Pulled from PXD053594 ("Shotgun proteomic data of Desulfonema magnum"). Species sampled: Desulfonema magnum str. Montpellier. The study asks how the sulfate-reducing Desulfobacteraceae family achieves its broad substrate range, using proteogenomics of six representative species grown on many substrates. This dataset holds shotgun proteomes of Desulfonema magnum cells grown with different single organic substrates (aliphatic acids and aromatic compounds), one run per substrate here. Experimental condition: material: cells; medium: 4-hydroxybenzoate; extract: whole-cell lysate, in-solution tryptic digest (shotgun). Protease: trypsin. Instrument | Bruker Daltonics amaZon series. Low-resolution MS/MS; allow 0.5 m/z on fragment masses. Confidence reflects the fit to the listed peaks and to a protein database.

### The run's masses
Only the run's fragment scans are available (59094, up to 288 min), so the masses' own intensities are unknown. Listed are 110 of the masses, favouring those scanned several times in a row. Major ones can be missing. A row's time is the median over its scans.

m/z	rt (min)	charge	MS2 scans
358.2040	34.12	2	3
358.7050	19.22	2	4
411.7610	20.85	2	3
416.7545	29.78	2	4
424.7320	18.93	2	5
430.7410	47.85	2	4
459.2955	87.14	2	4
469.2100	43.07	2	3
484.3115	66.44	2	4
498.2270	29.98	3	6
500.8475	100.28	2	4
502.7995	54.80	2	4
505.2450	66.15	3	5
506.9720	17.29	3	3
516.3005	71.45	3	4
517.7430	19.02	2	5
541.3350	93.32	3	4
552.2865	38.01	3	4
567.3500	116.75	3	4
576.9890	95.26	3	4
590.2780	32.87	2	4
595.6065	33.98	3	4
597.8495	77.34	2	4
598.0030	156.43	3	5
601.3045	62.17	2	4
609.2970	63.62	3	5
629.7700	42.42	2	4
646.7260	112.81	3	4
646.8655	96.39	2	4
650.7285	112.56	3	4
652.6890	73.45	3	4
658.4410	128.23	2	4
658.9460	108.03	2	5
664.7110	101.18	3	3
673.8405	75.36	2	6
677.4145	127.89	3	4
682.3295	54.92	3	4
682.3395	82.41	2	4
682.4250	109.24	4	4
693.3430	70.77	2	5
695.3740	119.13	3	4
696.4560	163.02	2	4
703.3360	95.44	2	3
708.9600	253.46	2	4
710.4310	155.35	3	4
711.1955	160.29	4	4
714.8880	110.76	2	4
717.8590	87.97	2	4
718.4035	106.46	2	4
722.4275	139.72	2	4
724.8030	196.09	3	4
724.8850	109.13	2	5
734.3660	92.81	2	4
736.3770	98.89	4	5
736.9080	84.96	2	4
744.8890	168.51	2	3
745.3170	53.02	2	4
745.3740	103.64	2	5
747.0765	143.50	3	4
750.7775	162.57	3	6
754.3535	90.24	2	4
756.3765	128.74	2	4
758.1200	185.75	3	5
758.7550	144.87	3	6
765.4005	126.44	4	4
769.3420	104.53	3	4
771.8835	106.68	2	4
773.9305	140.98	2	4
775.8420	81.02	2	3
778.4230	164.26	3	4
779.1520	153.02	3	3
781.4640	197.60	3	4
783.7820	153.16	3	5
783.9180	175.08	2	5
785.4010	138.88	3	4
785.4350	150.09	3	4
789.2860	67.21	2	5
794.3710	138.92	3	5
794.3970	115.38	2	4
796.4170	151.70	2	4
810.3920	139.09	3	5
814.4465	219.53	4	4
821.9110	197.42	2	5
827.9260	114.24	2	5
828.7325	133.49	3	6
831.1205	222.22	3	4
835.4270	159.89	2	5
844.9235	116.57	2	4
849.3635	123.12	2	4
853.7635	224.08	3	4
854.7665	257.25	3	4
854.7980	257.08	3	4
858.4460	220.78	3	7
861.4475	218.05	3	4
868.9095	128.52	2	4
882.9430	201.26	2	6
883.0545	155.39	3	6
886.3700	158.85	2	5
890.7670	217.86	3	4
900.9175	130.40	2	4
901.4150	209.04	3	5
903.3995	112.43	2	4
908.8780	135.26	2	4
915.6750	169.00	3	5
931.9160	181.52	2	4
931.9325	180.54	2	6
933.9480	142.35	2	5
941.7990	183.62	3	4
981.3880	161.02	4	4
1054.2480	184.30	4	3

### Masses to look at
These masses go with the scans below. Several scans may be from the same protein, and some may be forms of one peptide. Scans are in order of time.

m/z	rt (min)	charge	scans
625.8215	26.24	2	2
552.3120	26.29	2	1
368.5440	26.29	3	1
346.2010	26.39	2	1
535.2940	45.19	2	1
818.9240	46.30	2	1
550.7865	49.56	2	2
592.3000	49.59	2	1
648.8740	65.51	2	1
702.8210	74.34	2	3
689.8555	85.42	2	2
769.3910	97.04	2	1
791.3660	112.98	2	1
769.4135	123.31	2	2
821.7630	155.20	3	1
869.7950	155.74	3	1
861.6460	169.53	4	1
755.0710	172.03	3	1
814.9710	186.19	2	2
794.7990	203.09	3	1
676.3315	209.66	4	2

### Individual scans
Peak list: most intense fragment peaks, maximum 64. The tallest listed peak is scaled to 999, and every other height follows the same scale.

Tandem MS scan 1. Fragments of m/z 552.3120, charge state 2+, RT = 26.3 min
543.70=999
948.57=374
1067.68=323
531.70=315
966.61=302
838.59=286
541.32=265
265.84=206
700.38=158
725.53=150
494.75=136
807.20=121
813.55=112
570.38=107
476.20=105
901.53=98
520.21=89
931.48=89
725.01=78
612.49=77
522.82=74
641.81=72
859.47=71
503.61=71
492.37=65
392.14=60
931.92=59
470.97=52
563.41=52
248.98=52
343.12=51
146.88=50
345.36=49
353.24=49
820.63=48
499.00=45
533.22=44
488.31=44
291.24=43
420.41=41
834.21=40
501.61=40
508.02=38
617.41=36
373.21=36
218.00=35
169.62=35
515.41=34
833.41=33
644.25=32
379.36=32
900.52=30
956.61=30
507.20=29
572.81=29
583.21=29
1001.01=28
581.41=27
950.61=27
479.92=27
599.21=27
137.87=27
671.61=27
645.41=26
Top hit: HQILAHISGK 99%
From: Translation initiation factor IF-1 (infA, A0A975GL24)
Assigned peaks:
543.70=999 (prec-H2O^2+)
948.57=374 (y9-H2O)
1067.68=323 (?)
531.70=315 (?)
966.61=302 (y9)
838.59=286 (y8)
541.32=265 (y5)
265.84=206 (?)
700.38=158 (b6)
725.53=150 (y7)
494.75=136 (?)
807.20=121 (?)
813.55=112 (b7)
570.38=107 (?)
476.20=105 (?)
901.53=98 (?)
520.21=89 (?)
931.48=89 (?)
725.01=78 (?)
612.49=77 (y6)
522.82=74 (?)
641.81=72 (?)
859.47=71 (?)
503.61=71 (?)
492.37=65 (b4)
392.14=60 (?)
931.92=59 (?)
470.97=52 (?)
563.41=52 (b5)
248.98=52 (?)
343.12=51 (?)
146.88=50 (?)
345.36=49 (?)
353.24=49 (?)
820.63=48 (y8-H2O)
499.00=45 (?)
533.22=44 (?)
488.31=44 (?)
291.24=43 (y3)
420.41=41 (?)
834.21=40 (?)
501.61=40 (?)
508.02=38 (?)
617.41=36 (?)
373.21=36 (?)
218.00=35 (?)
169.62=35 (?)
515.41=34 (?)
833.41=33 (?)
644.25=32 (?)
379.36=32 (b3)
900.52=30 (b8)
956.61=30 (?)
507.20=29 (?)
572.81=29 (?)
583.21=29 (?)
1001.01=28 (?)
581.41=27 (?)
950.61=27 (?)
479.92=27 (?)
599.21=27 (?)
137.87=27 (?)
671.61=27 (?)
645.41=26 (?)

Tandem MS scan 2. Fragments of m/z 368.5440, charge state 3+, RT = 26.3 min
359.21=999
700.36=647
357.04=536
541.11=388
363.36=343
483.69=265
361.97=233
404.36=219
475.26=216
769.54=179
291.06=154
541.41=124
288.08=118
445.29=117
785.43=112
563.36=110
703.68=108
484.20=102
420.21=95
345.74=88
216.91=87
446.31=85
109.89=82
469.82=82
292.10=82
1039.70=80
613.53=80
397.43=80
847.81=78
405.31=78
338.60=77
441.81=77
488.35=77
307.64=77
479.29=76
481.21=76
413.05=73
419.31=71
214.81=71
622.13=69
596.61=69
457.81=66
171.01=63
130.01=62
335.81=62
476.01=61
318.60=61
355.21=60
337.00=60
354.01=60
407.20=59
The same neutral mass as scan 1, in a different charge state and at about the same time. The peaks in common include that scan's b5, b6, y3 and y5.
Top hit: HQILAHISGK 99%
From: Translation initiation factor IF-1 (infA, A0A975GL24)
Assigned peaks:
359.21=999 (?)
700.36=647 (b6)
357.04=536 (?)
541.11=388 (y5)
363.36=343 (y7^2+)
483.69=265 (y9^2+)
361.97=233 (?)
404.36=219 (y4)
475.26=216 (?)
769.54=179 (?)
291.06=154 (y3)
541.41=124 (?)
288.08=118 (?)
445.29=117 (?)
785.43=112 (?)
563.36=110 (b5)
703.68=108 (?)
484.20=102 (?)
420.21=95 (y8^2+)
345.74=88 (?)
216.91=87 (?)
446.31=85 (?)
109.89=82 (?)
469.82=82 (?)
292.10=82 (?)
1039.70=80 (?)
613.53=80 (?)
397.43=80 (?)
847.81=78 (?)
405.31=78 (y4 isotope)
338.60=77 (?)
441.81=77 (b8-H2O^2+)
488.35=77 (?)
307.64=77 (?)
479.29=76 (b9^2+)
481.21=76 (?)
413.05=73 (?)
419.31=71 (?)
214.81=71 (?)
622.13=69 (?)
596.61=69 (?)
457.81=66 (?)
171.01=63 (?)
130.01=62 (y1-NH3)
335.81=62 (?)
476.01=61 (?)
318.60=61 (?)
355.21=60 (?)
337.00=60 (?)
354.01=60 (?)
407.20=59 (b7^2+)

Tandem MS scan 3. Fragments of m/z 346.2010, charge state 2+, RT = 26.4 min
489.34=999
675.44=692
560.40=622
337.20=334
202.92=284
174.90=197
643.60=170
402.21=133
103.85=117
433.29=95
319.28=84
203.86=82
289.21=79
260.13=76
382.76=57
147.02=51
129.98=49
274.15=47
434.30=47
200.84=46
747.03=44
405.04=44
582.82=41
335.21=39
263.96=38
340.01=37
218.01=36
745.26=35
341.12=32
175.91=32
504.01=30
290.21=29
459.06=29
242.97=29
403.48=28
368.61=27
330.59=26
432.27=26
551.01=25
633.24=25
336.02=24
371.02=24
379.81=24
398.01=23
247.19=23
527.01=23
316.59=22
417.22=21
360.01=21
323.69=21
Top hit: MAGITAK 95%
From: propanoyl-CoA C-acyltransferase (dnm_055560, A0A975BR19)
Assigned peaks:
489.34=999 (y5)
675.44=692 (?)
560.40=622 (y6)
337.20=334 (prec-H2O^2+)
202.92=284 (b2)
174.90=197 (?)
643.60=170 (?)
402.21=133 (?)
103.85=117 (?)
433.29=95 (?)
319.28=84 (y3)
203.86=82 (?)
289.21=79 (?)
260.13=76 (b3)
382.76=57 (?)
147.02=51 (?)
129.98=49 (?)
274.15=47 (?)
434.30=47 (?)
200.84=46 (?)
747.03=44 (?)
405.04=44 (?)
582.82=41 (?)
335.21=39 (?)
263.96=38 (?)
340.01=37 (?)
218.01=36 (?)
745.26=35 (?)
341.12=32 (?)
175.91=32 (?)
504.01=30 (?)
290.21=29 (?)
459.06=29 (?)
242.97=29 (?)
403.48=28 (?)
368.61=27 (?)
330.59=26 (?)
432.27=26 (y4)
551.01=25 (?)
633.24=25 (?)
336.02=24 (?)
371.02=24 (?)
379.81=24 (?)
398.01=23 (?)
247.19=23 (?)
527.01=23 (?)
316.59=22 (?)
417.22=21 (?)
360.01=21 (?)
323.69=21 (?)

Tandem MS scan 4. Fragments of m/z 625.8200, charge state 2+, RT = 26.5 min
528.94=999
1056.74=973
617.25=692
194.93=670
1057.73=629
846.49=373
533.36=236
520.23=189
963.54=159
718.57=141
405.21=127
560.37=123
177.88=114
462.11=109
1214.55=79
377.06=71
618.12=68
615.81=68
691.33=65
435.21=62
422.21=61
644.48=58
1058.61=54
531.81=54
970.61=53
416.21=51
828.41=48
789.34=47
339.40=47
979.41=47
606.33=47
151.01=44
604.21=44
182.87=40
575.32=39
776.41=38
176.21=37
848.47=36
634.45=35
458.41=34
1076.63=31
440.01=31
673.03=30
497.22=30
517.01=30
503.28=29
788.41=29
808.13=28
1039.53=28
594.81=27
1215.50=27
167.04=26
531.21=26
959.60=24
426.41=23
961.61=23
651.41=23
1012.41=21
Top hit: GHPIGATGGSQLR 99%
From: propanoyl-CoA C-acyltransferase (dnm_055560, A0A975BR19)
Assigned peaks:
528.94=999 (y11^2+)
1056.74=973 (y11)
617.25=692 (?)
194.93=670 (b2)
1057.73=629 (y11 isotope)
846.49=373 (y9)
533.36=236 (b6)
520.23=189 (y11-H2O^2+ or y11-NH3^2+)
963.54=159 (b11)
718.57=141 (y7)
405.21=127 (b4)
560.37=123 (y5)
177.88=114 (?)
462.11=109 (b5)
1214.55=79 (?)
377.06=71 (?)
618.12=68 (?)
615.81=68 (?)
691.33=65 (b8)
435.21=62 (?)
422.21=61 (?)
644.48=58 (?)
1058.61=54 (?)
531.81=54 (?)
970.61=53 (?)
416.21=51 (y3)
828.41=48 (y9-H2O)
789.34=47 (y8)
339.40=47 (?)
979.41=47 (?)
606.33=47 (?)
151.01=44 (?)
604.21=44 (?)
182.87=40 (?)
575.32=39 (?)
776.41=38 (?)
176.21=37 (?)
848.47=36 (?)
634.45=35 (b7)
458.41=34 (?)
1076.63=31 (b12)
440.01=31 (?)
673.03=30 (?)
497.22=30 (?)
517.01=30 (?)
503.28=29 (y4)
788.41=29 (?)
808.13=28 (?)
1039.53=28 (y11-NH3)
594.81=27 (?)
1215.50=27 (?)
167.04=26 (a2)
531.21=26 (?)
959.60=24 (y10)
426.41=23 (?)
961.61=23 (?)
651.41=23 (?)
1012.41=21 (?)

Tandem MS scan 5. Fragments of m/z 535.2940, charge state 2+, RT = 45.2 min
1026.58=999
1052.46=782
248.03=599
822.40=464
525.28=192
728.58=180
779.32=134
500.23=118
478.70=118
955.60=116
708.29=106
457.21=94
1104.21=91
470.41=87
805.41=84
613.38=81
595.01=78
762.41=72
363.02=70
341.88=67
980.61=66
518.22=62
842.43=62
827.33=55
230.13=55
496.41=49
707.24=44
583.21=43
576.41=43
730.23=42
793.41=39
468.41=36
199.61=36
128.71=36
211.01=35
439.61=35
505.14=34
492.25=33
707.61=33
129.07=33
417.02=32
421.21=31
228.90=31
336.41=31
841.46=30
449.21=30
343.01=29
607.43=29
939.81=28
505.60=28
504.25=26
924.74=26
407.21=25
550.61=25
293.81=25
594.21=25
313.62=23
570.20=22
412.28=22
Top hit: no peptide assigned

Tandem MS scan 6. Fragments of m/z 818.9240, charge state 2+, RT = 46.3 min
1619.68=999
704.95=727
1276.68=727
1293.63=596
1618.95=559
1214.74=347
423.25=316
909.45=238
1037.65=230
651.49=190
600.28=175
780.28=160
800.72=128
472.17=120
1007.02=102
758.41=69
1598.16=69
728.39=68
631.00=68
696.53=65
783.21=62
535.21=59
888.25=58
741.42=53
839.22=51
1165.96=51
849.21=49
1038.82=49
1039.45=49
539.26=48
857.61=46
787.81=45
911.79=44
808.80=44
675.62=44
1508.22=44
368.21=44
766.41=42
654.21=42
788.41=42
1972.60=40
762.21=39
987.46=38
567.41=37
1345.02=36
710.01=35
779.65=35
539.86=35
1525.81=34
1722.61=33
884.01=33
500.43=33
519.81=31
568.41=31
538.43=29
Top hit: LDDQKKEEIDFTR 99%
From: ATP synthase epsilon chain (atpC, A0A975BWT5)
Assigned peaks:
1619.68=999 (?)
704.95=727 (y11^2+)
1276.68=727 (y10-NH3)
1293.63=596 (y10)
1618.95=559 (?)
1214.74=347 (b10)
423.25=316 (y3)
909.45=238 (y7)
1037.65=230 (y8)
651.49=190 (y5)
600.28=175 (b5)
780.28=160 (y6)
800.72=128 (?)
472.17=120 (b4)
1007.02=102 (?)
758.41=69 (?)
1598.16=69 (?)
728.39=68 (b6)
631.00=68 (?)
696.53=65 (?)
783.21=62 (?)
535.21=59 (?)
888.25=58 (?)
741.42=53 (?)
839.22=51 (?)
1165.96=51 (?)
849.21=49 (?)
1038.82=49 (y8 isotope)
1039.45=49 (?)
539.26=48 (?)
857.61=46 (b7)
787.81=45 (?)
911.79=44 (?)
808.80=44 (?)
675.62=44 (?)
1508.22=44 (?)
368.21=44 (?)
766.41=42 (?)
654.21=42 (?)
788.41=42 (?)
1972.60=40 (?)
762.21=39 (?)
987.46=38 (?)
567.41=37 (?)
1345.02=36 (?)
710.01=35 (?)
779.65=35 (?)
539.86=35 (?)
1525.81=34 (?)
1722.61=33 (?)
884.01=33 (?)
500.43=33 (?)
519.81=31 (?)
568.41=31 (?)
538.43=29 (y4)

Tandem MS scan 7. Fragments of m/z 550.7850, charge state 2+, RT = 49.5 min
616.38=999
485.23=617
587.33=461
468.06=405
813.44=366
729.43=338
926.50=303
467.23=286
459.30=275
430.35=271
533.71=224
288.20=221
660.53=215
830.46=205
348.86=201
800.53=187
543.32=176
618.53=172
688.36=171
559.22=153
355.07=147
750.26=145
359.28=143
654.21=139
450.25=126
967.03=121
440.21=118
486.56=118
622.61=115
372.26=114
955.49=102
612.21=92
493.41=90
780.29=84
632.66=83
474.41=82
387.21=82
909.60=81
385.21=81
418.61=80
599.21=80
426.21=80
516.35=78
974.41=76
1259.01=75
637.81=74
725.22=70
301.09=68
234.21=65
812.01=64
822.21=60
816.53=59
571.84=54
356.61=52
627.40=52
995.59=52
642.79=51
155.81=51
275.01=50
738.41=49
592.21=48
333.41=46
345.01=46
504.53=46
Top hit: GNEAIGEAAIR 99%
From: 2-oxoglutarate synthase subunit KorA (korA1, A0A975BQV6)
Assigned peaks:
616.38=999 (y6)
485.23=617 (b5)
587.33=461 (?)
468.06=405 (?)
813.44=366 (b9)
729.43=338 (y7)
926.50=303 (b10)
467.23=286 (b5-H2O)
459.30=275 (?)
430.35=271 (y4)
533.71=224 (?)
288.20=221 (y2)
660.53=215 (?)
830.46=205 (?)
348.86=201 (?)
800.53=187 (y8)
543.32=176 (?)
618.53=172 (?)
688.36=171 (?)
559.22=153 (y5)
355.07=147 (b4-NH3)
750.26=145 (?)
359.28=143 (y3)
654.21=139 (?)
450.25=126 (?)
967.03=121 (?)
440.21=118 (?)
486.56=118 (?)
622.61=115 (?)
372.26=114 (b4)
955.49=102 (?)
612.21=92 (?)
493.41=90 (?)
780.29=84 (?)
632.66=83 (?)
474.41=82 (?)
387.21=82 (?)
909.60=81 (?)
385.21=81 (?)
418.61=80 (?)
599.21=80 (?)
426.21=80 (?)
516.35=78 (?)
974.41=76 (?)
1259.01=75 (?)
637.81=74 (?)
725.22=70 (b8-NH3)
301.09=68 (b3)
234.21=65 (?)
812.01=64 (?)
822.21=60 (?)
816.53=59 (?)
571.84=54 (?)
356.61=52 (?)
627.40=52 (?)
995.59=52 (?)
642.79=51 (?)
155.81=51 (?)
275.01=50 (?)
738.41=49 (?)
592.21=48 (?)
333.41=46 (?)
345.01=46 (?)
504.53=46 (?)

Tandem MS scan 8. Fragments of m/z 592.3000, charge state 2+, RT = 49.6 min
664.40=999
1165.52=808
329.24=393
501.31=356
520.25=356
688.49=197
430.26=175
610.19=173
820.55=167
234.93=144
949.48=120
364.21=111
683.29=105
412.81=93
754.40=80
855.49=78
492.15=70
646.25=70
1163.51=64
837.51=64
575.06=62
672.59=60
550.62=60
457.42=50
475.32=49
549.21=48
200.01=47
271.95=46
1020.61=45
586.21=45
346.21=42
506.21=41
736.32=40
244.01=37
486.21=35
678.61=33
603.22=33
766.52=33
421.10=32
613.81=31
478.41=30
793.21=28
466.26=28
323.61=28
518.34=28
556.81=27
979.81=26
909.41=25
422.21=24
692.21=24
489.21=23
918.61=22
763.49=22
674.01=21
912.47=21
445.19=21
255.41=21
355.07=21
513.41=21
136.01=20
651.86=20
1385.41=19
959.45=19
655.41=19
Top hit: YAEGVYATGPR 99%
From: Amino acid ABC transporter, substrate-binding protein (dnm_011280, A0A975GKZ2)
Assigned peaks:
664.40=999 (y6)
1165.52=808 (?)
329.24=393 (y3)
501.31=356 (y5)
520.25=356 (b5)
688.49=197 (?)
430.26=175 (y4)
610.19=173 (?)
820.55=167 (y8)
234.93=144 (?)
949.48=120 (y9)
364.21=111 (b3)
683.29=105 (b6)
412.81=93 (?)
754.40=80 (b7)
855.49=78 (b8)
492.15=70 (?)
646.25=70 (?)
1163.51=64 (?)
837.51=64 (b8-H2O)
575.06=62 (?)
672.59=60 (?)
550.62=60 (?)
457.42=50 (?)
475.32=49 (y9^2+)
549.21=48 (?)
200.01=47 (?)
271.95=46 (?)
1020.61=45 (y10)
586.21=45 (?)
346.21=42 (b3-H2O)
506.21=41 (?)
736.32=40 (b7-H2O)
244.01=37 (?)
486.21=35 (?)
678.61=33 (?)
603.22=33 (?)
766.52=33 (?)
421.10=32 (b4)
613.81=31 (?)
478.41=30 (?)
793.21=28 (?)
466.26=28 (?)
323.61=28 (?)
518.34=28 (?)
556.81=27 (?)
979.81=26 (?)
909.41=25 (?)
422.21=24 (?)
692.21=24 (?)
489.21=23 (?)
918.61=22 (?)
763.49=22 (y7)
674.01=21 (?)
912.47=21 (b9)
445.19=21 (?)
255.41=21 (?)
355.07=21 (?)
513.41=21 (?)
136.01=20 (?)
651.86=20 (?)
1385.41=19 (?)
959.45=19 (?)
655.41=19 (?)

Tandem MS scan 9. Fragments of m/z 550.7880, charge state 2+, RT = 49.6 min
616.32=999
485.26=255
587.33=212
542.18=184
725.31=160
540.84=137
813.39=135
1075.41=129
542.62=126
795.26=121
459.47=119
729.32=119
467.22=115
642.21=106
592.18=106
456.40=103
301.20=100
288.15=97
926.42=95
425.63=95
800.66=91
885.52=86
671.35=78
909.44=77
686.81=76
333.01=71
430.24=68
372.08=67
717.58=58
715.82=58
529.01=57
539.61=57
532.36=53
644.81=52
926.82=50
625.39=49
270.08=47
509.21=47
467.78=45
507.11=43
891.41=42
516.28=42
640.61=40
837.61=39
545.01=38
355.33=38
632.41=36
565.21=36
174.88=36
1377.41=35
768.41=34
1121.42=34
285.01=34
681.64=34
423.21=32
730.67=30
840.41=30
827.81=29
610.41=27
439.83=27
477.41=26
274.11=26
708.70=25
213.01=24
The same precursor as scan 7 and at about the same time. Shared peaks include that scan's b5, b9, b10, y2, y4, y6, y7 and y8.
Top hit: GNEAIGEAAIR 99%
From: 2-oxoglutarate synthase subunit KorA (korA1, A0A975BQV6)
Assigned peaks:
616.32=999 (y6)
485.26=255 (b5)
587.33=212 (?)
542.18=184 (?)
725.31=160 (b8-NH3)
540.84=137 (?)
813.39=135 (b9)
1075.41=129 (?)
542.62=126 (?)
795.26=121 (b9-H2O)
459.47=119 (?)
729.32=119 (y7)
467.22=115 (b5-H2O)
642.21=106 (?)
592.18=106 (?)
456.40=103 (y9-H2O^2+)
301.20=100 (b3)
288.15=97 (y2)
926.42=95 (b10)
425.63=95 (?)
800.66=91 (y8)
885.52=86 (?)
671.35=78 (b7)
909.44=77 (b10-NH3)
686.81=76 (?)
333.01=71 (?)
430.24=68 (y4)
372.08=67 (b4)
717.58=58 (?)
715.82=58 (?)
529.01=57 (?)
539.61=57 (?)
532.36=53 (?)
644.81=52 (?)
926.82=50 (?)
625.39=49 (?)
270.08=47 (?)
509.21=47 (?)
467.78=45 (?)
507.11=43 (?)
891.41=42 (?)
516.28=42 (?)
640.61=40 (?)
837.61=39 (?)
545.01=38 (?)
355.33=38 (b4-NH3)
632.41=36 (?)
565.21=36 (?)
174.88=36 (?)
1377.41=35 (?)
768.41=34 (?)
1121.42=34 (?)
285.01=34 (?)
681.64=34 (?)
423.21=32 (?)
730.67=30 (?)
840.41=30 (?)
827.81=29 (?)
610.41=27 (?)
439.83=27 (?)
477.41=26 (?)
274.11=26 (?)
708.70=25 (?)
213.01=24 (?)

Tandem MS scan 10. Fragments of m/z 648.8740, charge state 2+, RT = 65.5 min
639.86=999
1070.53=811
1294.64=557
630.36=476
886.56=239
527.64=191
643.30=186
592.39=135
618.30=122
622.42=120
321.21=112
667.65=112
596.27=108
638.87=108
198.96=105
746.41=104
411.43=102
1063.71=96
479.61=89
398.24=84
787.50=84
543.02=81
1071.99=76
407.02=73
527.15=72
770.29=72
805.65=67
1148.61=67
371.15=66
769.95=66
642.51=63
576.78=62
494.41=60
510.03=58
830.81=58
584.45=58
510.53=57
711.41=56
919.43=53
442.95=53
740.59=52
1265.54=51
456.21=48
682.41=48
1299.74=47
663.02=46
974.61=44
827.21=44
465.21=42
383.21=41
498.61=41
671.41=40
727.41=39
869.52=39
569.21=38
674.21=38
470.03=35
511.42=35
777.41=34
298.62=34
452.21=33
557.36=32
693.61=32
Top hit: ILLAVDDSVHSK 99%
From: Universal stress protein A family protein (dnm_011440, A0A975GKZ9)
Assigned peaks:
639.86=999 (prec-H2O^2+)
1070.53=811 (y10)
1294.64=557 (?)
630.36=476 (?)
886.56=239 (y8)
527.64=191 (?)
643.30=186 (?)
592.39=135 (y11^2+)
618.30=122 (?)
622.42=120 (?)
321.21=112 (?)
667.65=112 (?)
596.27=108 (?)
638.87=108 (?)
198.96=105 (?)
746.41=104 (?)
411.43=102 (b4)
1063.71=96 (b10)
479.61=89 (y9^2+)
398.24=84 (?)
787.50=84 (y7)
543.02=81 (?)
1071.99=76 (?)
407.02=73 (?)
527.15=72 (?)
770.29=72 (?)
805.65=67 (?)
1148.61=67 (?)
371.15=66 (?)
769.95=66 (?)
642.51=63 (?)
576.78=62 (?)
494.41=60 (?)
510.03=58 (?)
830.81=58 (?)
584.45=58 (?)
510.53=57 (b5)
711.41=56 (?)
919.43=53 (?)
442.95=53 (?)
740.59=52 (b7)
1265.54=51 (?)
456.21=48 (?)
682.41=48 (?)
1299.74=47 (?)
663.02=46 (?)
974.61=44 (?)
827.21=44 (?)
465.21=42 (?)
383.21=41 (?)
498.61=41 (?)
671.41=40 (?)
727.41=39 (?)
869.52=39 (y8-NH3)
569.21=38 (?)
674.21=38 (?)
470.03=35 (?)
511.42=35 (?)
777.41=34 (?)
298.62=34 (?)
452.21=33 (?)
557.36=32 (y5)
693.61=32 (?)

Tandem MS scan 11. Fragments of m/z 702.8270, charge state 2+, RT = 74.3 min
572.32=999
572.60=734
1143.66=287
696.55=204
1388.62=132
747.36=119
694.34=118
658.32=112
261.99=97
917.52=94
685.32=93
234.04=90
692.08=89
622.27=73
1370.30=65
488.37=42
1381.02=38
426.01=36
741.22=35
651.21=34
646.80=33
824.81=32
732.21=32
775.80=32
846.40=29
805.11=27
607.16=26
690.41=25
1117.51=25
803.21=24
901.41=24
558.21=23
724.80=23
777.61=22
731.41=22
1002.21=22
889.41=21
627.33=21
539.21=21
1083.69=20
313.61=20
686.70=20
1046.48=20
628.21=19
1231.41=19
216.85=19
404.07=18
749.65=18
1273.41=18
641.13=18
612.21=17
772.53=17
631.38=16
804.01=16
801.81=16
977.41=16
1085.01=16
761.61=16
Top hit: NFPEAVNETVER 99%
From: Cytoplasmic protein (dnm_016480, A0A975BHR0)
Assigned peaks:
572.32=999 (y10^2+)
572.60=734 (?)
1143.66=287 (y10)
696.55=204 (?)
1388.62=132 (?)
747.36=119 (y6)
694.34=118 (?)
658.32=112 (b6)
261.99=97 (b2)
917.52=94 (y8)
685.32=93 (?)
234.04=90 (a2)
692.08=89 (?)
622.27=73 (?)
1370.30=65 (?)
488.37=42 (b4)
1381.02=38 (?)
426.01=36 (?)
741.22=35 (?)
651.21=34 (?)
646.80=33 (?)
824.81=32 (?)
732.21=32 (?)
775.80=32 (?)
846.40=29 (y7)
805.11=27 (?)
607.16=26 (?)
690.41=25 (?)
1117.51=25 (?)
803.21=24 (?)
901.41=24 (b8)
558.21=23 (?)
724.80=23 (?)
777.61=22 (?)
731.41=22 (?)
1002.21=22 (?)
889.41=21 (?)
627.33=21 (?)
539.21=21 (?)
1083.69=20 (b10-H2O)
313.61=20 (?)
686.70=20 (?)
1046.48=20 (?)
628.21=19 (?)
1231.41=19 (?)
216.85=19 (?)
404.07=18 (?)
749.65=18 (?)
1273.41=18 (?)
641.13=18 (?)
612.21=17 (?)
772.53=17 (?)
631.38=16 (?)
804.01=16 (?)
801.81=16 (?)
977.41=16 (?)
1085.01=16 (?)
761.61=16 (?)

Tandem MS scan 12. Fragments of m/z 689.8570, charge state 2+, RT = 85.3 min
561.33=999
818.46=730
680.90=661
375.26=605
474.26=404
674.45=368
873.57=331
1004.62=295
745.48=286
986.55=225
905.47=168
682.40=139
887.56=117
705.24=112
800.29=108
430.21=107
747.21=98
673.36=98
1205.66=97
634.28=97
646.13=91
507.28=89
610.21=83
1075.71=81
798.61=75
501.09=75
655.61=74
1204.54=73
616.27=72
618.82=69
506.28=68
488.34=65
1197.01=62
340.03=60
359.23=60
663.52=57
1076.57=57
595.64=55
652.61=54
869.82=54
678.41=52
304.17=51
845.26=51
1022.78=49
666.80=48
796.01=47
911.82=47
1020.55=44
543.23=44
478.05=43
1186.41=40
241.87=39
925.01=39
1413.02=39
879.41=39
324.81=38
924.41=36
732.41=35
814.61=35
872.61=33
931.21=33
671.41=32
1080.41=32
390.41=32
Top hit: AADTFQAISVAER 99%
From: Rubrerythrin (rbr1, A0A975BV78)
Assigned peaks:
561.33=999 (y5)
818.46=730 (b8)
680.90=661 (prec-H2O^2+)
375.26=605 (y3)
474.26=404 (y4)
674.45=368 (y6)
873.57=331 (y8)
1004.62=295 (b10)
745.48=286 (y7)
986.55=225 (b10-H2O)
905.47=168 (b9)
682.40=139 (?)
887.56=117 (b9-H2O)
705.24=112 (b7)
800.29=108 (?)
430.21=107 (?)
747.21=98 (?)
673.36=98 (?)
1205.66=97 (?)
634.28=97 (b6)
646.13=91 (?)
507.28=89 (?)
610.21=83 (?)
1075.71=81 (b11)
798.61=75 (?)
501.09=75 (?)
655.61=74 (?)
1204.54=73 (b12)
616.27=72 (b6-H2O)
618.82=69 (y11^2+)
506.28=68 (b5)
488.34=65 (b5-H2O)
1197.01=62 (?)
340.03=60 (?)
359.23=60 (b4)
663.52=57 (?)
1076.57=57 (b11 isotope)
595.64=55 (?)
652.61=54 (?)
869.82=54 (?)
678.41=52 (?)
304.17=51 (y2)
845.26=51 (?)
1022.78=49 (?)
666.80=48 (?)
796.01=47 (?)
911.82=47 (?)
1020.55=44 (y9)
543.23=44 (?)
478.05=43 (?)
1186.41=40 (?)
241.87=39 (?)
925.01=39 (?)
1413.02=39 (?)
879.41=39 (?)
324.81=38 (?)
924.41=36 (?)
732.41=35 (?)
814.61=35 (?)
872.61=33 (?)
931.21=33 (?)
671.41=32 (?)
1080.41=32 (?)
390.41=32 (?)

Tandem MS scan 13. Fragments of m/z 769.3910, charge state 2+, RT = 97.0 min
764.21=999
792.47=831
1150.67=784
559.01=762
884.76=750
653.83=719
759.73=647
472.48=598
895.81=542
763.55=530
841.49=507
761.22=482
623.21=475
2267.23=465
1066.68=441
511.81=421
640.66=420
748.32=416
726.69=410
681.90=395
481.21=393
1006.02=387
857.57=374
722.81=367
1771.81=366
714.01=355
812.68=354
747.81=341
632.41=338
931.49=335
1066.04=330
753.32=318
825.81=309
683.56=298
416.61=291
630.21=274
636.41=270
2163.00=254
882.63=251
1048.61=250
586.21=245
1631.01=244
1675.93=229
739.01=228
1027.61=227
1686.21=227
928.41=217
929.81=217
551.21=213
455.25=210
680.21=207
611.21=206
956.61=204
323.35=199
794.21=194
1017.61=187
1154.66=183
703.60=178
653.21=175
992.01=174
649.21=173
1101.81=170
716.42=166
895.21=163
Top hit: no confident match

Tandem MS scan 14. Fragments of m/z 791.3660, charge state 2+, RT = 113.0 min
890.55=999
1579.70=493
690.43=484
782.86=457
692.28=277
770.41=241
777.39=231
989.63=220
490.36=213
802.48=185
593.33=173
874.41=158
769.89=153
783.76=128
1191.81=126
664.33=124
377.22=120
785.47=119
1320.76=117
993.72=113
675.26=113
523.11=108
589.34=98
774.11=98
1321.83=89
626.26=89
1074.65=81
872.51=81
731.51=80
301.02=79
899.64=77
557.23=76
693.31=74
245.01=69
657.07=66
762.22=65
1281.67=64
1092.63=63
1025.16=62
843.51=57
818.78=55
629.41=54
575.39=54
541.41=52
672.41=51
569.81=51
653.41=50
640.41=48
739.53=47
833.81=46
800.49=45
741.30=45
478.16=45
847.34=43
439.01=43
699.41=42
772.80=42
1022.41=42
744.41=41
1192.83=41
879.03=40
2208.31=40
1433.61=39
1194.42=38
Top hit: FNESDVSLTVLDDK 99%
From: Uncharacterized protein (dnm_008810, A0A975BGH7)
Assigned peaks:
890.55=999 (y8)
1579.70=493 (?)
690.43=484 (y6)
782.86=457 (prec-H2O^2+)
692.28=277 (b6)
770.41=241 (?)
777.39=231 (?)
989.63=220 (y9)
490.36=213 (y4)
802.48=185 (?)
593.33=173 (b5)
874.41=158 (b8-H2O)
769.89=153 (?)
783.76=128 (?)
1191.81=126 (y11)
664.33=124 (a6)
377.22=120 (y3)
785.47=119 (y7-H2O)
1320.76=117 (y12 or b12)
993.72=113 (b9)
675.26=113 (b6-NH3)
523.11=108 (?)
589.34=98 (y5)
774.11=98 (?)
1321.83=89 (?)
626.26=89 (?)
1074.65=81 (b10-H2O)
872.51=81 (y8-H2O)
731.51=80 (?)
301.02=79 (?)
899.64=77 (?)
557.23=76 (?)
693.31=74 (b6 isotope)
245.01=69 (?)
657.07=66 (?)
762.22=65 (?)
1281.67=64 (?)
1092.63=63 (b10)
1025.16=62 (?)
843.51=57 (?)
818.78=55 (?)
629.41=54 (?)
575.39=54 (b5-H2O)
541.41=52 (?)
672.41=51 (y6-H2O)
569.81=51 (?)
653.41=50 (?)
640.41=48 (?)
739.53=47 (?)
833.81=46 (?)
800.49=45 (?)
741.30=45 (?)
478.16=45 (b4)
847.34=43 (?)
439.01=43 (?)
699.41=42 (?)
772.80=42 (?)
1022.41=42 (?)
744.41=41 (?)
1192.83=41 (y11 isotope)
879.03=40 (?)
2208.31=40 (?)
1433.61=39 (?)
1194.42=38 (?)

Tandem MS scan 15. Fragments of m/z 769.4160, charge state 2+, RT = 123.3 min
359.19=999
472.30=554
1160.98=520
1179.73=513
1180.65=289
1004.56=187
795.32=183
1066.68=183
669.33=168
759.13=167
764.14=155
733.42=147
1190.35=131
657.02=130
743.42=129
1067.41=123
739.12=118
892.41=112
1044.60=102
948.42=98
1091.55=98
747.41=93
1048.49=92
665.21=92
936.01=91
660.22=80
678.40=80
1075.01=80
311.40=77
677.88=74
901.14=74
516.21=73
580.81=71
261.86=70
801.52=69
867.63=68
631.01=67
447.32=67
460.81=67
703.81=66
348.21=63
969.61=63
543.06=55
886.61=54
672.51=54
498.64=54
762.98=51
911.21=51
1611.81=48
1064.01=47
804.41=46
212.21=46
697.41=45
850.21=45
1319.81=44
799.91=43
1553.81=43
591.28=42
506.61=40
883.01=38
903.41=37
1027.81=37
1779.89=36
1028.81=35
Top hit: SIFVSGGFAEALPDK 99%
From: ATP synthase epsilon chain (atpC, A0A975BWT5)
Assigned peaks:
359.19=999 (y3)
472.30=554 (y4)
1160.98=520 (?)
1179.73=513 (b12)
1180.65=289 (b12 isotope)
1004.56=187 (y10)
795.32=183 (b8)
1066.68=183 (b11)
669.33=168 (y13^2+)
759.13=167 (?)
764.14=155 (?)
733.42=147 (?)
1190.35=131 (?)
657.02=130 (?)
743.42=129 (y7)
1067.41=123 (?)
739.12=118 (?)
892.41=112 (?)
1044.60=102 (?)
948.42=98 (?)
1091.55=98 (y11)
747.41=93 (?)
1048.49=92 (b11-H2O)
665.21=92 (?)
936.01=91 (?)
660.22=80 (?)
678.40=80 (?)
1075.01=80 (?)
311.40=77 (?)
677.88=74 (?)
901.14=74 (?)
516.21=73 (b5-H2O)
580.81=71 (?)
261.86=70 (?)
801.52=69 (?)
867.63=68 (?)
631.01=67 (?)
447.32=67 (b4)
460.81=67 (?)
703.81=66 (?)
348.21=63 (b3)
969.61=63 (?)
543.06=55 (?)
886.61=54 (?)
672.51=54 (y6)
498.64=54 (?)
762.98=51 (?)
911.21=51 (?)
1611.81=48 (?)
1064.01=47 (?)
804.41=46 (?)
212.21=46 (?)
697.41=45 (?)
850.21=45 (?)
1319.81=44 (y13-H2O)
799.91=43 (?)
1553.81=43 (?)
591.28=42 (b6)
506.61=40 (?)
883.01=38 (?)
903.41=37 (?)
1027.81=37 (?)
1779.89=36 (?)
1028.81=35 (?)

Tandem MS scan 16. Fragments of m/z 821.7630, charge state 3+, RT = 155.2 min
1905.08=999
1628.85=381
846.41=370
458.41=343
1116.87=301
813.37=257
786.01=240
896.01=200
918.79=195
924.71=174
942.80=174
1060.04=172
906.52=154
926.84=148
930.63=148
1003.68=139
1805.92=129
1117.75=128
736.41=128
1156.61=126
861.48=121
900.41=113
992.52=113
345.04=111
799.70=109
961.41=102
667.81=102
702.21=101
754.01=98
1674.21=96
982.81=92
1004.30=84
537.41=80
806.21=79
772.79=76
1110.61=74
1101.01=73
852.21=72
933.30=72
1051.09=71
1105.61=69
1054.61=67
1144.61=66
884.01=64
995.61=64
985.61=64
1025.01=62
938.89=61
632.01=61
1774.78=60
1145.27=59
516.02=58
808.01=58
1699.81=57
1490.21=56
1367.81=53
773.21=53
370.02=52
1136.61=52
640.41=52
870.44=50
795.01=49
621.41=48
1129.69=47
Top hit: DPEIGLVHNIGGVGLYGNVTILGR 90%
From: propanoyl-CoA C-acyltransferase (dnm_055560, A0A975BR19)
Assigned peaks:
1905.08=999 (b19)
1628.85=381 (?)
846.41=370 (b17^2+)
458.41=343 (y4)
1116.87=301 (b22^2+)
813.37=257 (?)
786.01=240 (?)
896.01=200 (?)
918.79=195 (?)
924.71=174 (?)
942.80=174 (?)
1060.04=172 (b21^2+)
906.52=154 (?)
926.84=148 (?)
930.63=148 (?)
1003.68=139 (b20^2+)
1805.92=129 (b18)
1117.75=128 (?)
736.41=128 (?)
1156.61=126 (?)
861.48=121 (b8)
900.41=113 (?)
992.52=113 (y9)
345.04=111 (y3)
799.70=109 (?)
961.41=102 (?)
667.81=102 (?)
702.21=101 (y21-H2O^3+)
754.01=98 (?)
1674.21=96 (?)
982.81=92 (?)
1004.30=84 (?)
537.41=80 (?)
806.21=79 (?)
772.79=76 (?)
1110.61=74 (?)
1101.01=73 (?)
852.21=72 (?)
933.30=72 (?)
1051.09=71 (b21-H2O^2+)
1105.61=69 (y10)
1054.61=67 (?)
1144.61=66 (y11-H2O)
884.01=64 (?)
995.61=64 (?)
985.61=64 (?)
1025.01=62 (?)
938.89=61 (?)
632.01=61 (?)
1774.78=60 (?)
1145.27=59 (b23^2+)
516.02=58 (?)
808.01=58 (?)
1699.81=57 (?)
1490.21=56 (?)
1367.81=53 (?)
773.21=53 (?)
370.02=52 (?)
1136.61=52 (?)
640.41=52 (y6-H2O)
870.44=50 (y17^2+)
795.01=49 (?)
621.41=48 (?)
1129.69=47 (?)

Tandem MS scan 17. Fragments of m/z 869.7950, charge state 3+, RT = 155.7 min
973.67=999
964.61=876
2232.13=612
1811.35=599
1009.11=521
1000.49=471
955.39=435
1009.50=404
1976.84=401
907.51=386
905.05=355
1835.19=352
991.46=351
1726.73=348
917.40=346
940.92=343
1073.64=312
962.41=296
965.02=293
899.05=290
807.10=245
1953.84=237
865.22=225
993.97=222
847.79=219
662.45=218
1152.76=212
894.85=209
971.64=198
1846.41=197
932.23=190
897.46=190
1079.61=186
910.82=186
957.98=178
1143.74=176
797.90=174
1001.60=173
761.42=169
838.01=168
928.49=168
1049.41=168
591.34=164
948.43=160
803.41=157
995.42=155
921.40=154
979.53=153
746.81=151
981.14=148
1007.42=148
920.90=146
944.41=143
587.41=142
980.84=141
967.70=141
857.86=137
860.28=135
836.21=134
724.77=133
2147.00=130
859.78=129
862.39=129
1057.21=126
Top hit: SIFVSGGFAEALPDKVTILAESAER 90%
From: ATP synthase epsilon chain (atpC, A0A975BWT5)
Assigned peaks:
973.67=999 (b19^2+)
964.61=876 (b19-H2O^2+)
2232.13=612 (?)
1811.35=599 (?)
1009.11=521 (y19^2+ or b20^2+)
1000.49=471 (?)
955.39=435 (?)
1009.50=404 (?)
1976.84=401 (?)
907.51=386 (?)
905.05=355 (?)
1835.19=352 (?)
991.46=351 (?)
1726.73=348 (?)
917.40=346 (b18^2+)
940.92=343 (?)
1073.64=312 (b21^2+)
962.41=296 (?)
965.02=293 (?)
899.05=290 (?)
807.10=245 (y15^2+)
1953.84=237 (?)
865.22=225 (?)
993.97=222 (?)
847.79=219 (?)
662.45=218 (y6)
1152.76=212 (b23^2+)
894.85=209 (?)
971.64=198 (y18-H2O^2+ or y9-H2O)
1846.41=197 (?)
932.23=190 (?)
897.46=190 (?)
1079.61=186 (?)
910.82=186 (?)
957.98=178 (?)
1143.74=176 (b23-H2O^2+)
797.90=174 (?)
1001.60=173 (?)
761.42=169 (?)
838.01=168 (?)
928.49=168 (?)
1049.41=168 (?)
591.34=164 (y5 or b6)
948.43=160 (?)
803.41=157 (y23^3+)
995.42=155 (b10)
921.40=154 (?)
979.53=153 (?)
746.81=151 (?)
981.14=148 (?)
1007.42=148 (?)
920.90=146 (?)
944.41=143 (?)
587.41=142 (?)
980.84=141 (y18^2+)
967.70=141 (?)
857.86=137 (?)
860.28=135 (b17^2+)
836.21=134 (?)
724.77=133 (?)
2147.00=130 (?)
859.78=129 (?)
862.39=129 (?)
1057.21=126 (?)

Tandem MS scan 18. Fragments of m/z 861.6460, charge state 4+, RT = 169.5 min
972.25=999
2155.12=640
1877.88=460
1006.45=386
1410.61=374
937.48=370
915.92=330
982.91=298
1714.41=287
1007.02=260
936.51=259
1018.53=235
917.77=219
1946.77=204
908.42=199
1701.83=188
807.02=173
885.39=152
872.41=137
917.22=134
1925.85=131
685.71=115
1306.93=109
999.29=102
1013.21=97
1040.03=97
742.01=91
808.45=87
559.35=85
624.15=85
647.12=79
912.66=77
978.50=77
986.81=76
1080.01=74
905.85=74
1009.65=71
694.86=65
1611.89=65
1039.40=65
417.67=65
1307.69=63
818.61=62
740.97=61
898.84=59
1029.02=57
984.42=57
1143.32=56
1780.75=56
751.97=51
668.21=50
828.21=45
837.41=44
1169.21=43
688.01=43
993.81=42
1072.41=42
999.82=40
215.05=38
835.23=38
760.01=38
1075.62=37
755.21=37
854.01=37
Top hit: DVDVAEVHDC[+57.0215]FTIAEMMAYENLGFAKPGEGK 90%
From: propanoyl-CoA C-acyltransferase (dnm_055560, A0A975BR19)
Assigned peaks:
972.25=999 (y18^2+)
2155.12=640 (?)
1877.88=460 (?)
1006.45=386 (?)
1410.61=374 (?)
937.48=370 (?)
915.92=330 (?)
982.91=298 (b17^2+)
1714.41=287 (?)
1007.02=260 (?)
936.51=259 (y17^2+)
1018.53=235 (?)
917.77=219 (?)
1946.77=204 (?)
908.42=199 (?)
1701.83=188 (b15)
807.02=173 (?)
885.39=152 (?)
872.41=137 (y16^2+ or y9-H2O)
917.22=134 (b16^2+)
1925.85=131 (y18-NH3)
685.71=115 (?)
1306.93=109 (?)
999.29=102 (?)
1013.21=97 (?)
1040.03=97 (?)
742.01=91 (?)
808.45=87 (?)
559.35=85 (y11^2+)
624.15=85 (y12^2+)
647.12=79 (?)
912.66=77 (?)
978.50=77 (?)
986.81=76 (?)
1080.01=74 (?)
905.85=74 (?)
1009.65=71 (?)
694.86=65 (b12^2+)
1611.89=65 (?)
1039.40=65 (?)
417.67=65 (?)
1307.69=63 (?)
818.61=62 (?)
740.97=61 (y14^2+)
898.84=59 (?)
1029.02=57 (?)
984.42=57 (?)
1143.32=56 (?)
1780.75=56 (?)
751.97=51 (?)
668.21=50 (?)
828.21=45 (?)
837.41=44 (a8)
1169.21=43 (?)
688.01=43 (?)
993.81=42 (?)
1072.41=42 (?)
999.82=40 (?)
215.05=38 (b2)
835.23=38 (?)
760.01=38 (?)
1075.62=37 (?)
755.21=37 (?)
854.01=37 (?)

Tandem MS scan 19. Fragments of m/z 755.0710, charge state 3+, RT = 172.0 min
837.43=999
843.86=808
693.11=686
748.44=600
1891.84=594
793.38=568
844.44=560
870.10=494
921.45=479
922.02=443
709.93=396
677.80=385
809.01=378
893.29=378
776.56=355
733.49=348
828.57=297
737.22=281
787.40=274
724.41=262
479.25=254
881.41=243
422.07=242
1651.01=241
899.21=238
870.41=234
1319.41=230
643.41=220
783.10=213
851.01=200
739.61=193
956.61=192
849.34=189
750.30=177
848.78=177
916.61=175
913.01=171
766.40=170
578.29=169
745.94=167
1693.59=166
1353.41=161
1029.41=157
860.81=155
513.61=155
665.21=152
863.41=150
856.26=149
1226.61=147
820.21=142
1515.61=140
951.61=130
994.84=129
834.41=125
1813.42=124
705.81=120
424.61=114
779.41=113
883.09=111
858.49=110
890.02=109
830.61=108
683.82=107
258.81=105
Top hit: LAYSLVESGLHDMVAVVGFQK 99%
From: propanoyl-CoA C-acyltransferase (dnm_055560, A0A975BR19)
Assigned peaks:
837.43=999 (?)
843.86=808 (b16^2+)
693.11=686 (?)
748.44=600 (y7)
1891.84=594 (?)
793.38=568 (?)
844.44=560 (?)
870.10=494 (?)
921.45=479 (b18^2+)
922.02=443 (?)
709.93=396 (?)
677.80=385 (?)
809.01=378 (y15^2+)
893.29=378 (b17^2+)
776.56=355 (b7)
733.49=348 (?)
828.57=297 (?)
737.22=281 (?)
787.40=274 (?)
724.41=262 (?)
479.25=254 (y4)
881.41=243 (?)
422.07=242 (y3)
1651.01=241 (?)
899.21=238 (?)
870.41=234 (?)
1319.41=230 (?)
643.41=220 (b12^2+)
783.10=213 (?)
851.01=200 (?)
739.61=193 (?)
956.61=192 (?)
849.34=189 (?)
750.30=177 (?)
848.78=177 (?)
916.61=175 (?)
913.01=171 (?)
766.40=170 (?)
578.29=169 (y5)
745.94=167 (?)
1693.59=166 (?)
1353.41=161 (?)
1029.41=157 (?)
860.81=155 (?)
513.61=155 (?)
665.21=152 (?)
863.41=150 (b8)
856.26=149 (?)
1226.61=147 (?)
820.21=142 (?)
1515.61=140 (b14)
951.61=130 (?)
994.84=129 (b19^2+)
834.41=125 (b16-H2O^2+)
1813.42=124 (?)
705.81=120 (?)
424.61=114 (?)
779.41=113 (?)
883.09=111 (?)
858.49=110 (y16^2+)
890.02=109 (?)
830.61=108 (?)
683.82=107 (?)
258.81=105 (?)

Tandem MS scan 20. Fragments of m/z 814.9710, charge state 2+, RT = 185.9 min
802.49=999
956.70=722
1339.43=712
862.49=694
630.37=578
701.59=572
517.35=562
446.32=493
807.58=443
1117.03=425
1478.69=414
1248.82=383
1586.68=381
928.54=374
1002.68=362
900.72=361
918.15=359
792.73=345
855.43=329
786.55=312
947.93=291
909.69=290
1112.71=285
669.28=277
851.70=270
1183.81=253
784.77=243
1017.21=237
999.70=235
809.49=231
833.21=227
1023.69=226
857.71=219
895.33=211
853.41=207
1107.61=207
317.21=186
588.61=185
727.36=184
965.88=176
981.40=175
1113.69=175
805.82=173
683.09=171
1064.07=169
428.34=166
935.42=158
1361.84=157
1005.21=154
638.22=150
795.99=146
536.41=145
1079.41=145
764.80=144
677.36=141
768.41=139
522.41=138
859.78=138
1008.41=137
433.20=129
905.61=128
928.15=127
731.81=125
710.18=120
Top hit: GGIKMALDNVIAEGIK 80%
From: EcsC protein domain-containing protein (dnm_090500, A0A975BWT2), if the peptide is right
Assigned peaks:
802.49=999 (?)
956.70=722 (?)
1339.43=712 (?)
862.49=694 (?)
630.37=578 (y6)
701.59=572 (y13^2+)
517.35=562 (y5)
446.32=493 (y4)
807.58=443 (?)
1117.03=425 (?)
1478.69=414 (?)
1248.82=383 (?)
1586.68=381 (?)
928.54=374 (?)
1002.68=362 (?)
900.72=361 (?)
918.15=359 (?)
792.73=345 (?)
855.43=329 (?)
786.55=312 (b8 or y15^2+)
947.93=291 (?)
909.69=290 (?)
1112.71=285 (b11)
669.28=277 (?)
851.70=270 (?)
1183.81=253 (b12)
784.77=243 (?)
1017.21=237 (?)
999.70=235 (b10)
809.49=231 (?)
833.21=227 (?)
1023.69=226 (?)
857.71=219 (?)
895.33=211 (?)
853.41=207 (?)
1107.61=207 (?)
317.21=186 (y3)
588.61=185 (?)
727.36=184 (?)
965.88=176 (?)
981.40=175 (?)
1113.69=175 (b11 isotope)
805.82=173 (prec-H2O^2+)
683.09=171 (?)
1064.07=169 (?)
428.34=166 (y4-H2O)
935.42=158 (?)
1361.84=157 (?)
1005.21=154 (?)
638.22=150 (?)
795.99=146 (?)
536.41=145 (y10^2+)
1079.41=145 (?)
764.80=144 (?)
677.36=141 (?)
768.41=139 (b8-H2O)
522.41=138 (?)
859.78=138 (?)
1008.41=137 (?)
433.20=129 (?)
905.61=128 (?)
928.15=127 (?)
731.81=125 (?)
710.18=120 (?)

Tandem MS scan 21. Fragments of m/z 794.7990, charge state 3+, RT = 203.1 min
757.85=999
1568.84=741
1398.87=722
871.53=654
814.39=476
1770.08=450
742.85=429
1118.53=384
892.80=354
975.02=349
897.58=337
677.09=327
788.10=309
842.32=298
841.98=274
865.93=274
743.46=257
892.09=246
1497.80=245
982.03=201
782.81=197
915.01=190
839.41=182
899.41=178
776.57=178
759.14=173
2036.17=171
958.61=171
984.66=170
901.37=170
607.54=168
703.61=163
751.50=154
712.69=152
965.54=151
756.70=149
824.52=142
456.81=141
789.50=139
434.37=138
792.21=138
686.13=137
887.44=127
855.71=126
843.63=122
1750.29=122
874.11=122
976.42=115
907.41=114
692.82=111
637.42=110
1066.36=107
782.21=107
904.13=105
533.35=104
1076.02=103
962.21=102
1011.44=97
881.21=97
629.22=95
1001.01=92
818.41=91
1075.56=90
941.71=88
Top hit: SILSSLVGGAVPMVISGPLAVSISK 90%
From: DUF697 (dnm_038430, A0A975GNC1)
Assigned peaks:
757.85=999 (?)
1568.84=741 (y16 or b17)
1398.87=722 (y14)
871.53=654 (y9)
814.39=476 (b9 or y8)
1770.08=450 (?)
742.85=429 (?)
1118.53=384 (b24^2+)
892.80=354 (?)
975.02=349 (b21^2+)
897.58=337 (?)
677.09=327 (?)
788.10=309 (?)
842.32=298 (y18^2+)
841.98=274 (?)
865.93=274 (?)
743.46=257 (?)
892.09=246 (?)
1497.80=245 (y15)
982.03=201 (?)
782.81=197 (?)
915.01=190 (?)
839.41=182 (?)
899.41=178 (?)
776.57=178 (?)
759.14=173 (?)
2036.17=171 (b22)
958.61=171 (y10)
984.66=170 (b11)
901.37=170 (?)
607.54=168 (?)
703.61=163 (?)
751.50=154 (?)
712.69=152 (?)
965.54=151 (?)
756.70=149 (b16^2+)
824.52=142 (b18-H2O^2+)
456.81=141 (?)
789.50=139 (?)
434.37=138 (y4)
792.21=138 (?)
686.13=137 (?)
887.44=127 (?)
855.71=126 (?)
843.63=122 (?)
1750.29=122 (?)
874.11=122 (?)
976.42=115 (?)
907.41=114 (?)
692.82=111 (?)
637.42=110 (?)
1066.36=107 (b23-H2O^2+)
782.21=107 (?)
904.13=105 (?)
533.35=104 (y5)
1076.02=103 (?)
962.21=102 (?)
1011.44=97 (?)
881.21=97 (b19-H2O^2+)
629.22=95 (?)
1001.01=92 (?)
818.41=91 (?)
1075.56=90 (b23^2+)
941.71=88 (?)

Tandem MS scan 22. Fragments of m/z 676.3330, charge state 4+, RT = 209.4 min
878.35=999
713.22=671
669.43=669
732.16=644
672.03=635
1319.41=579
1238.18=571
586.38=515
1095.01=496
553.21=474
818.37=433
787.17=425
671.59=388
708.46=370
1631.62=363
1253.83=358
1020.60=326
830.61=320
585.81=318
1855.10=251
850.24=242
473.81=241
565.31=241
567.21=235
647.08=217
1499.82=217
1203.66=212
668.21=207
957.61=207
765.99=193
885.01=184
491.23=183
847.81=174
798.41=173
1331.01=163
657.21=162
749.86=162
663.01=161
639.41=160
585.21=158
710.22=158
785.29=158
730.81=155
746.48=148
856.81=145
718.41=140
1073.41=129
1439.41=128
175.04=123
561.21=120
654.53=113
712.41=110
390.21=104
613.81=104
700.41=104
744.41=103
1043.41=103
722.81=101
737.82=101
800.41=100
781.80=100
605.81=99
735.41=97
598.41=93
Top hit: AIYSKVSDC[+57.0215]LTPAYWTNDLVMVR 55%
From: Zinc finger-containing protein (dnm_007840, A0A975BFH7), if the peptide is right
Assigned peaks:
878.35=999 (b15^2+)
713.22=671 (?)
669.43=669 (?)
732.16=644 (y6)
672.03=635 (prec-H2O^4+)
1319.41=579 (?)
1238.18=571 (?)
586.38=515 (?)
1095.01=496 (?)
553.21=474 (?)
818.37=433 (?)
787.17=425 (?)
671.59=388 (?)
708.46=370 (?)
1631.62=363 (?)
1253.83=358 (?)
1020.60=326 (?)
830.61=320 (?)
585.81=318 (?)
1855.10=251 (?)
850.24=242 (?)
473.81=241 (?)
565.31=241 (?)
567.21=235 (y9^2+)
647.08=217 (?)
1499.82=217 (?)
1203.66=212 (?)
668.21=207 (b12^2+)
957.61=207 (?)
765.99=193 (?)
885.01=184 (?)
491.23=183 (?)
847.81=174 (?)
798.41=173 (?)
1331.01=163 (?)
657.21=162 (?)
749.86=162 (?)
663.01=161 (?)
639.41=160 (?)
585.21=158 (?)
710.22=158 (?)
785.29=158 (b14^2+)
730.81=155 (?)
746.48=148 (?)
856.81=145 (?)
718.41=140 (?)
1073.41=129 (?)
1439.41=128 (?)
175.04=123 (y1)
561.21=120 (?)
654.53=113 (?)
712.41=110 (?)
390.21=104 (?)
613.81=104 (?)
700.41=104 (?)
744.41=103 (?)
1043.41=103 (b18^2+)
722.81=101 (?)
737.82=101 (?)
800.41=100 (?)
781.80=100 (?)
605.81=99 (?)
735.41=97 (?)
598.41=93 (?)

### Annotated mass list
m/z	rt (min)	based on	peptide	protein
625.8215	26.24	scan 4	GHPIGATGGSQLR	propanoyl-CoA C-acyltransferase (A0A975BR19)
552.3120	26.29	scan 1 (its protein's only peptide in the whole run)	HQILAHISGK	infA (rests on one peptide)
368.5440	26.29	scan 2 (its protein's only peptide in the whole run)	HQILAHISGK	infA (rests on one peptide)
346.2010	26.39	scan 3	MAGITAK	propanoyl-CoA C-acyltransferase (A0A975BR19)
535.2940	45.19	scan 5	unknown	-
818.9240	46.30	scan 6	LDDQKKEEIDFTR	atpC
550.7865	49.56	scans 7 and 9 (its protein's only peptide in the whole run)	GNEAIGEAAIR	korA1 (rests on one peptide)
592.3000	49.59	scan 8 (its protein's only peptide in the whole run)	YAEGVYATGPR	Amino acid ABC transporter, substrate-binding protein (A0A975GKZ2) (rests on one peptide)
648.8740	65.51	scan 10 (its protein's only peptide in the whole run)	ILLAVDDSVHSK	Universal stress protein A family protein (A0A975GKZ9) (rests on one peptide)
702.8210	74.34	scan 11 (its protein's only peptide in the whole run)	NFPEAVNETVER	Cytoplasmic protein (A0A975BHR0) (rests on one peptide)
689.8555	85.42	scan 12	AADTFQAISVAER	rbr1
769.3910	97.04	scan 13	unknown	-
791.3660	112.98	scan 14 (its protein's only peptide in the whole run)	FNESDVSLTVLDDK	Uncharacterized protein (A0A975BGH7) (rests on one peptide)
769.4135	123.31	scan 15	SIFVSGGFAEALPDK	atpC
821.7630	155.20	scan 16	DPEIGLVHNIGGVGLYGNVTILGR	propanoyl-CoA C-acyltransferase (A0A975BR19)
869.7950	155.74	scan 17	SIFVSGGFAEALPDKVTILAESAER	atpC
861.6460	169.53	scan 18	DVDVAEVHDC[+57.0215]FTIAEMMAYENLGFAKPGEGK	propanoyl-CoA C-acyltransferase (A0A975BR19)
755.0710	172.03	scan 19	LAYSLVESGLHDMVAVVGFQK	propanoyl-CoA C-acyltransferase (A0A975BR19)
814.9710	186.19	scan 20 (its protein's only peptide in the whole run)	GGIKMALDNVIAEGIK (uncertain)	EcsC protein domain-containing protein (A0A975BWT2), if the peptide is right (rests on one peptide)
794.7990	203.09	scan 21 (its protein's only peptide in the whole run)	SILSSLVGGAVPMVISGPLAVSISK	DUF697 (A0A975GNC1) (rests on one peptide)
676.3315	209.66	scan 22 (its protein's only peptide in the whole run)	AIYSKVSDC[+57.0215]LTPAYWTNDLVMVR (uncertain)	Zinc finger-containing protein (A0A975BFH7), if the peptide is right (rests on one peptide)

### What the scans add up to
- Scans 3, 4, 16, 18 and 19: 5 peptides of propanoyl-CoA C-acyltransferase (dnm_055560, A0A975BR19). These scans cover residues 92-112, 273-310, 336-348 and 365-388 of its 388 residues.
- Scans 6, 15 and 17: 3 peptides of ATP synthase epsilon chain (atpC, A0A975BWT5). These scans cover residues 56-80 and 100-112 of its 130 residues.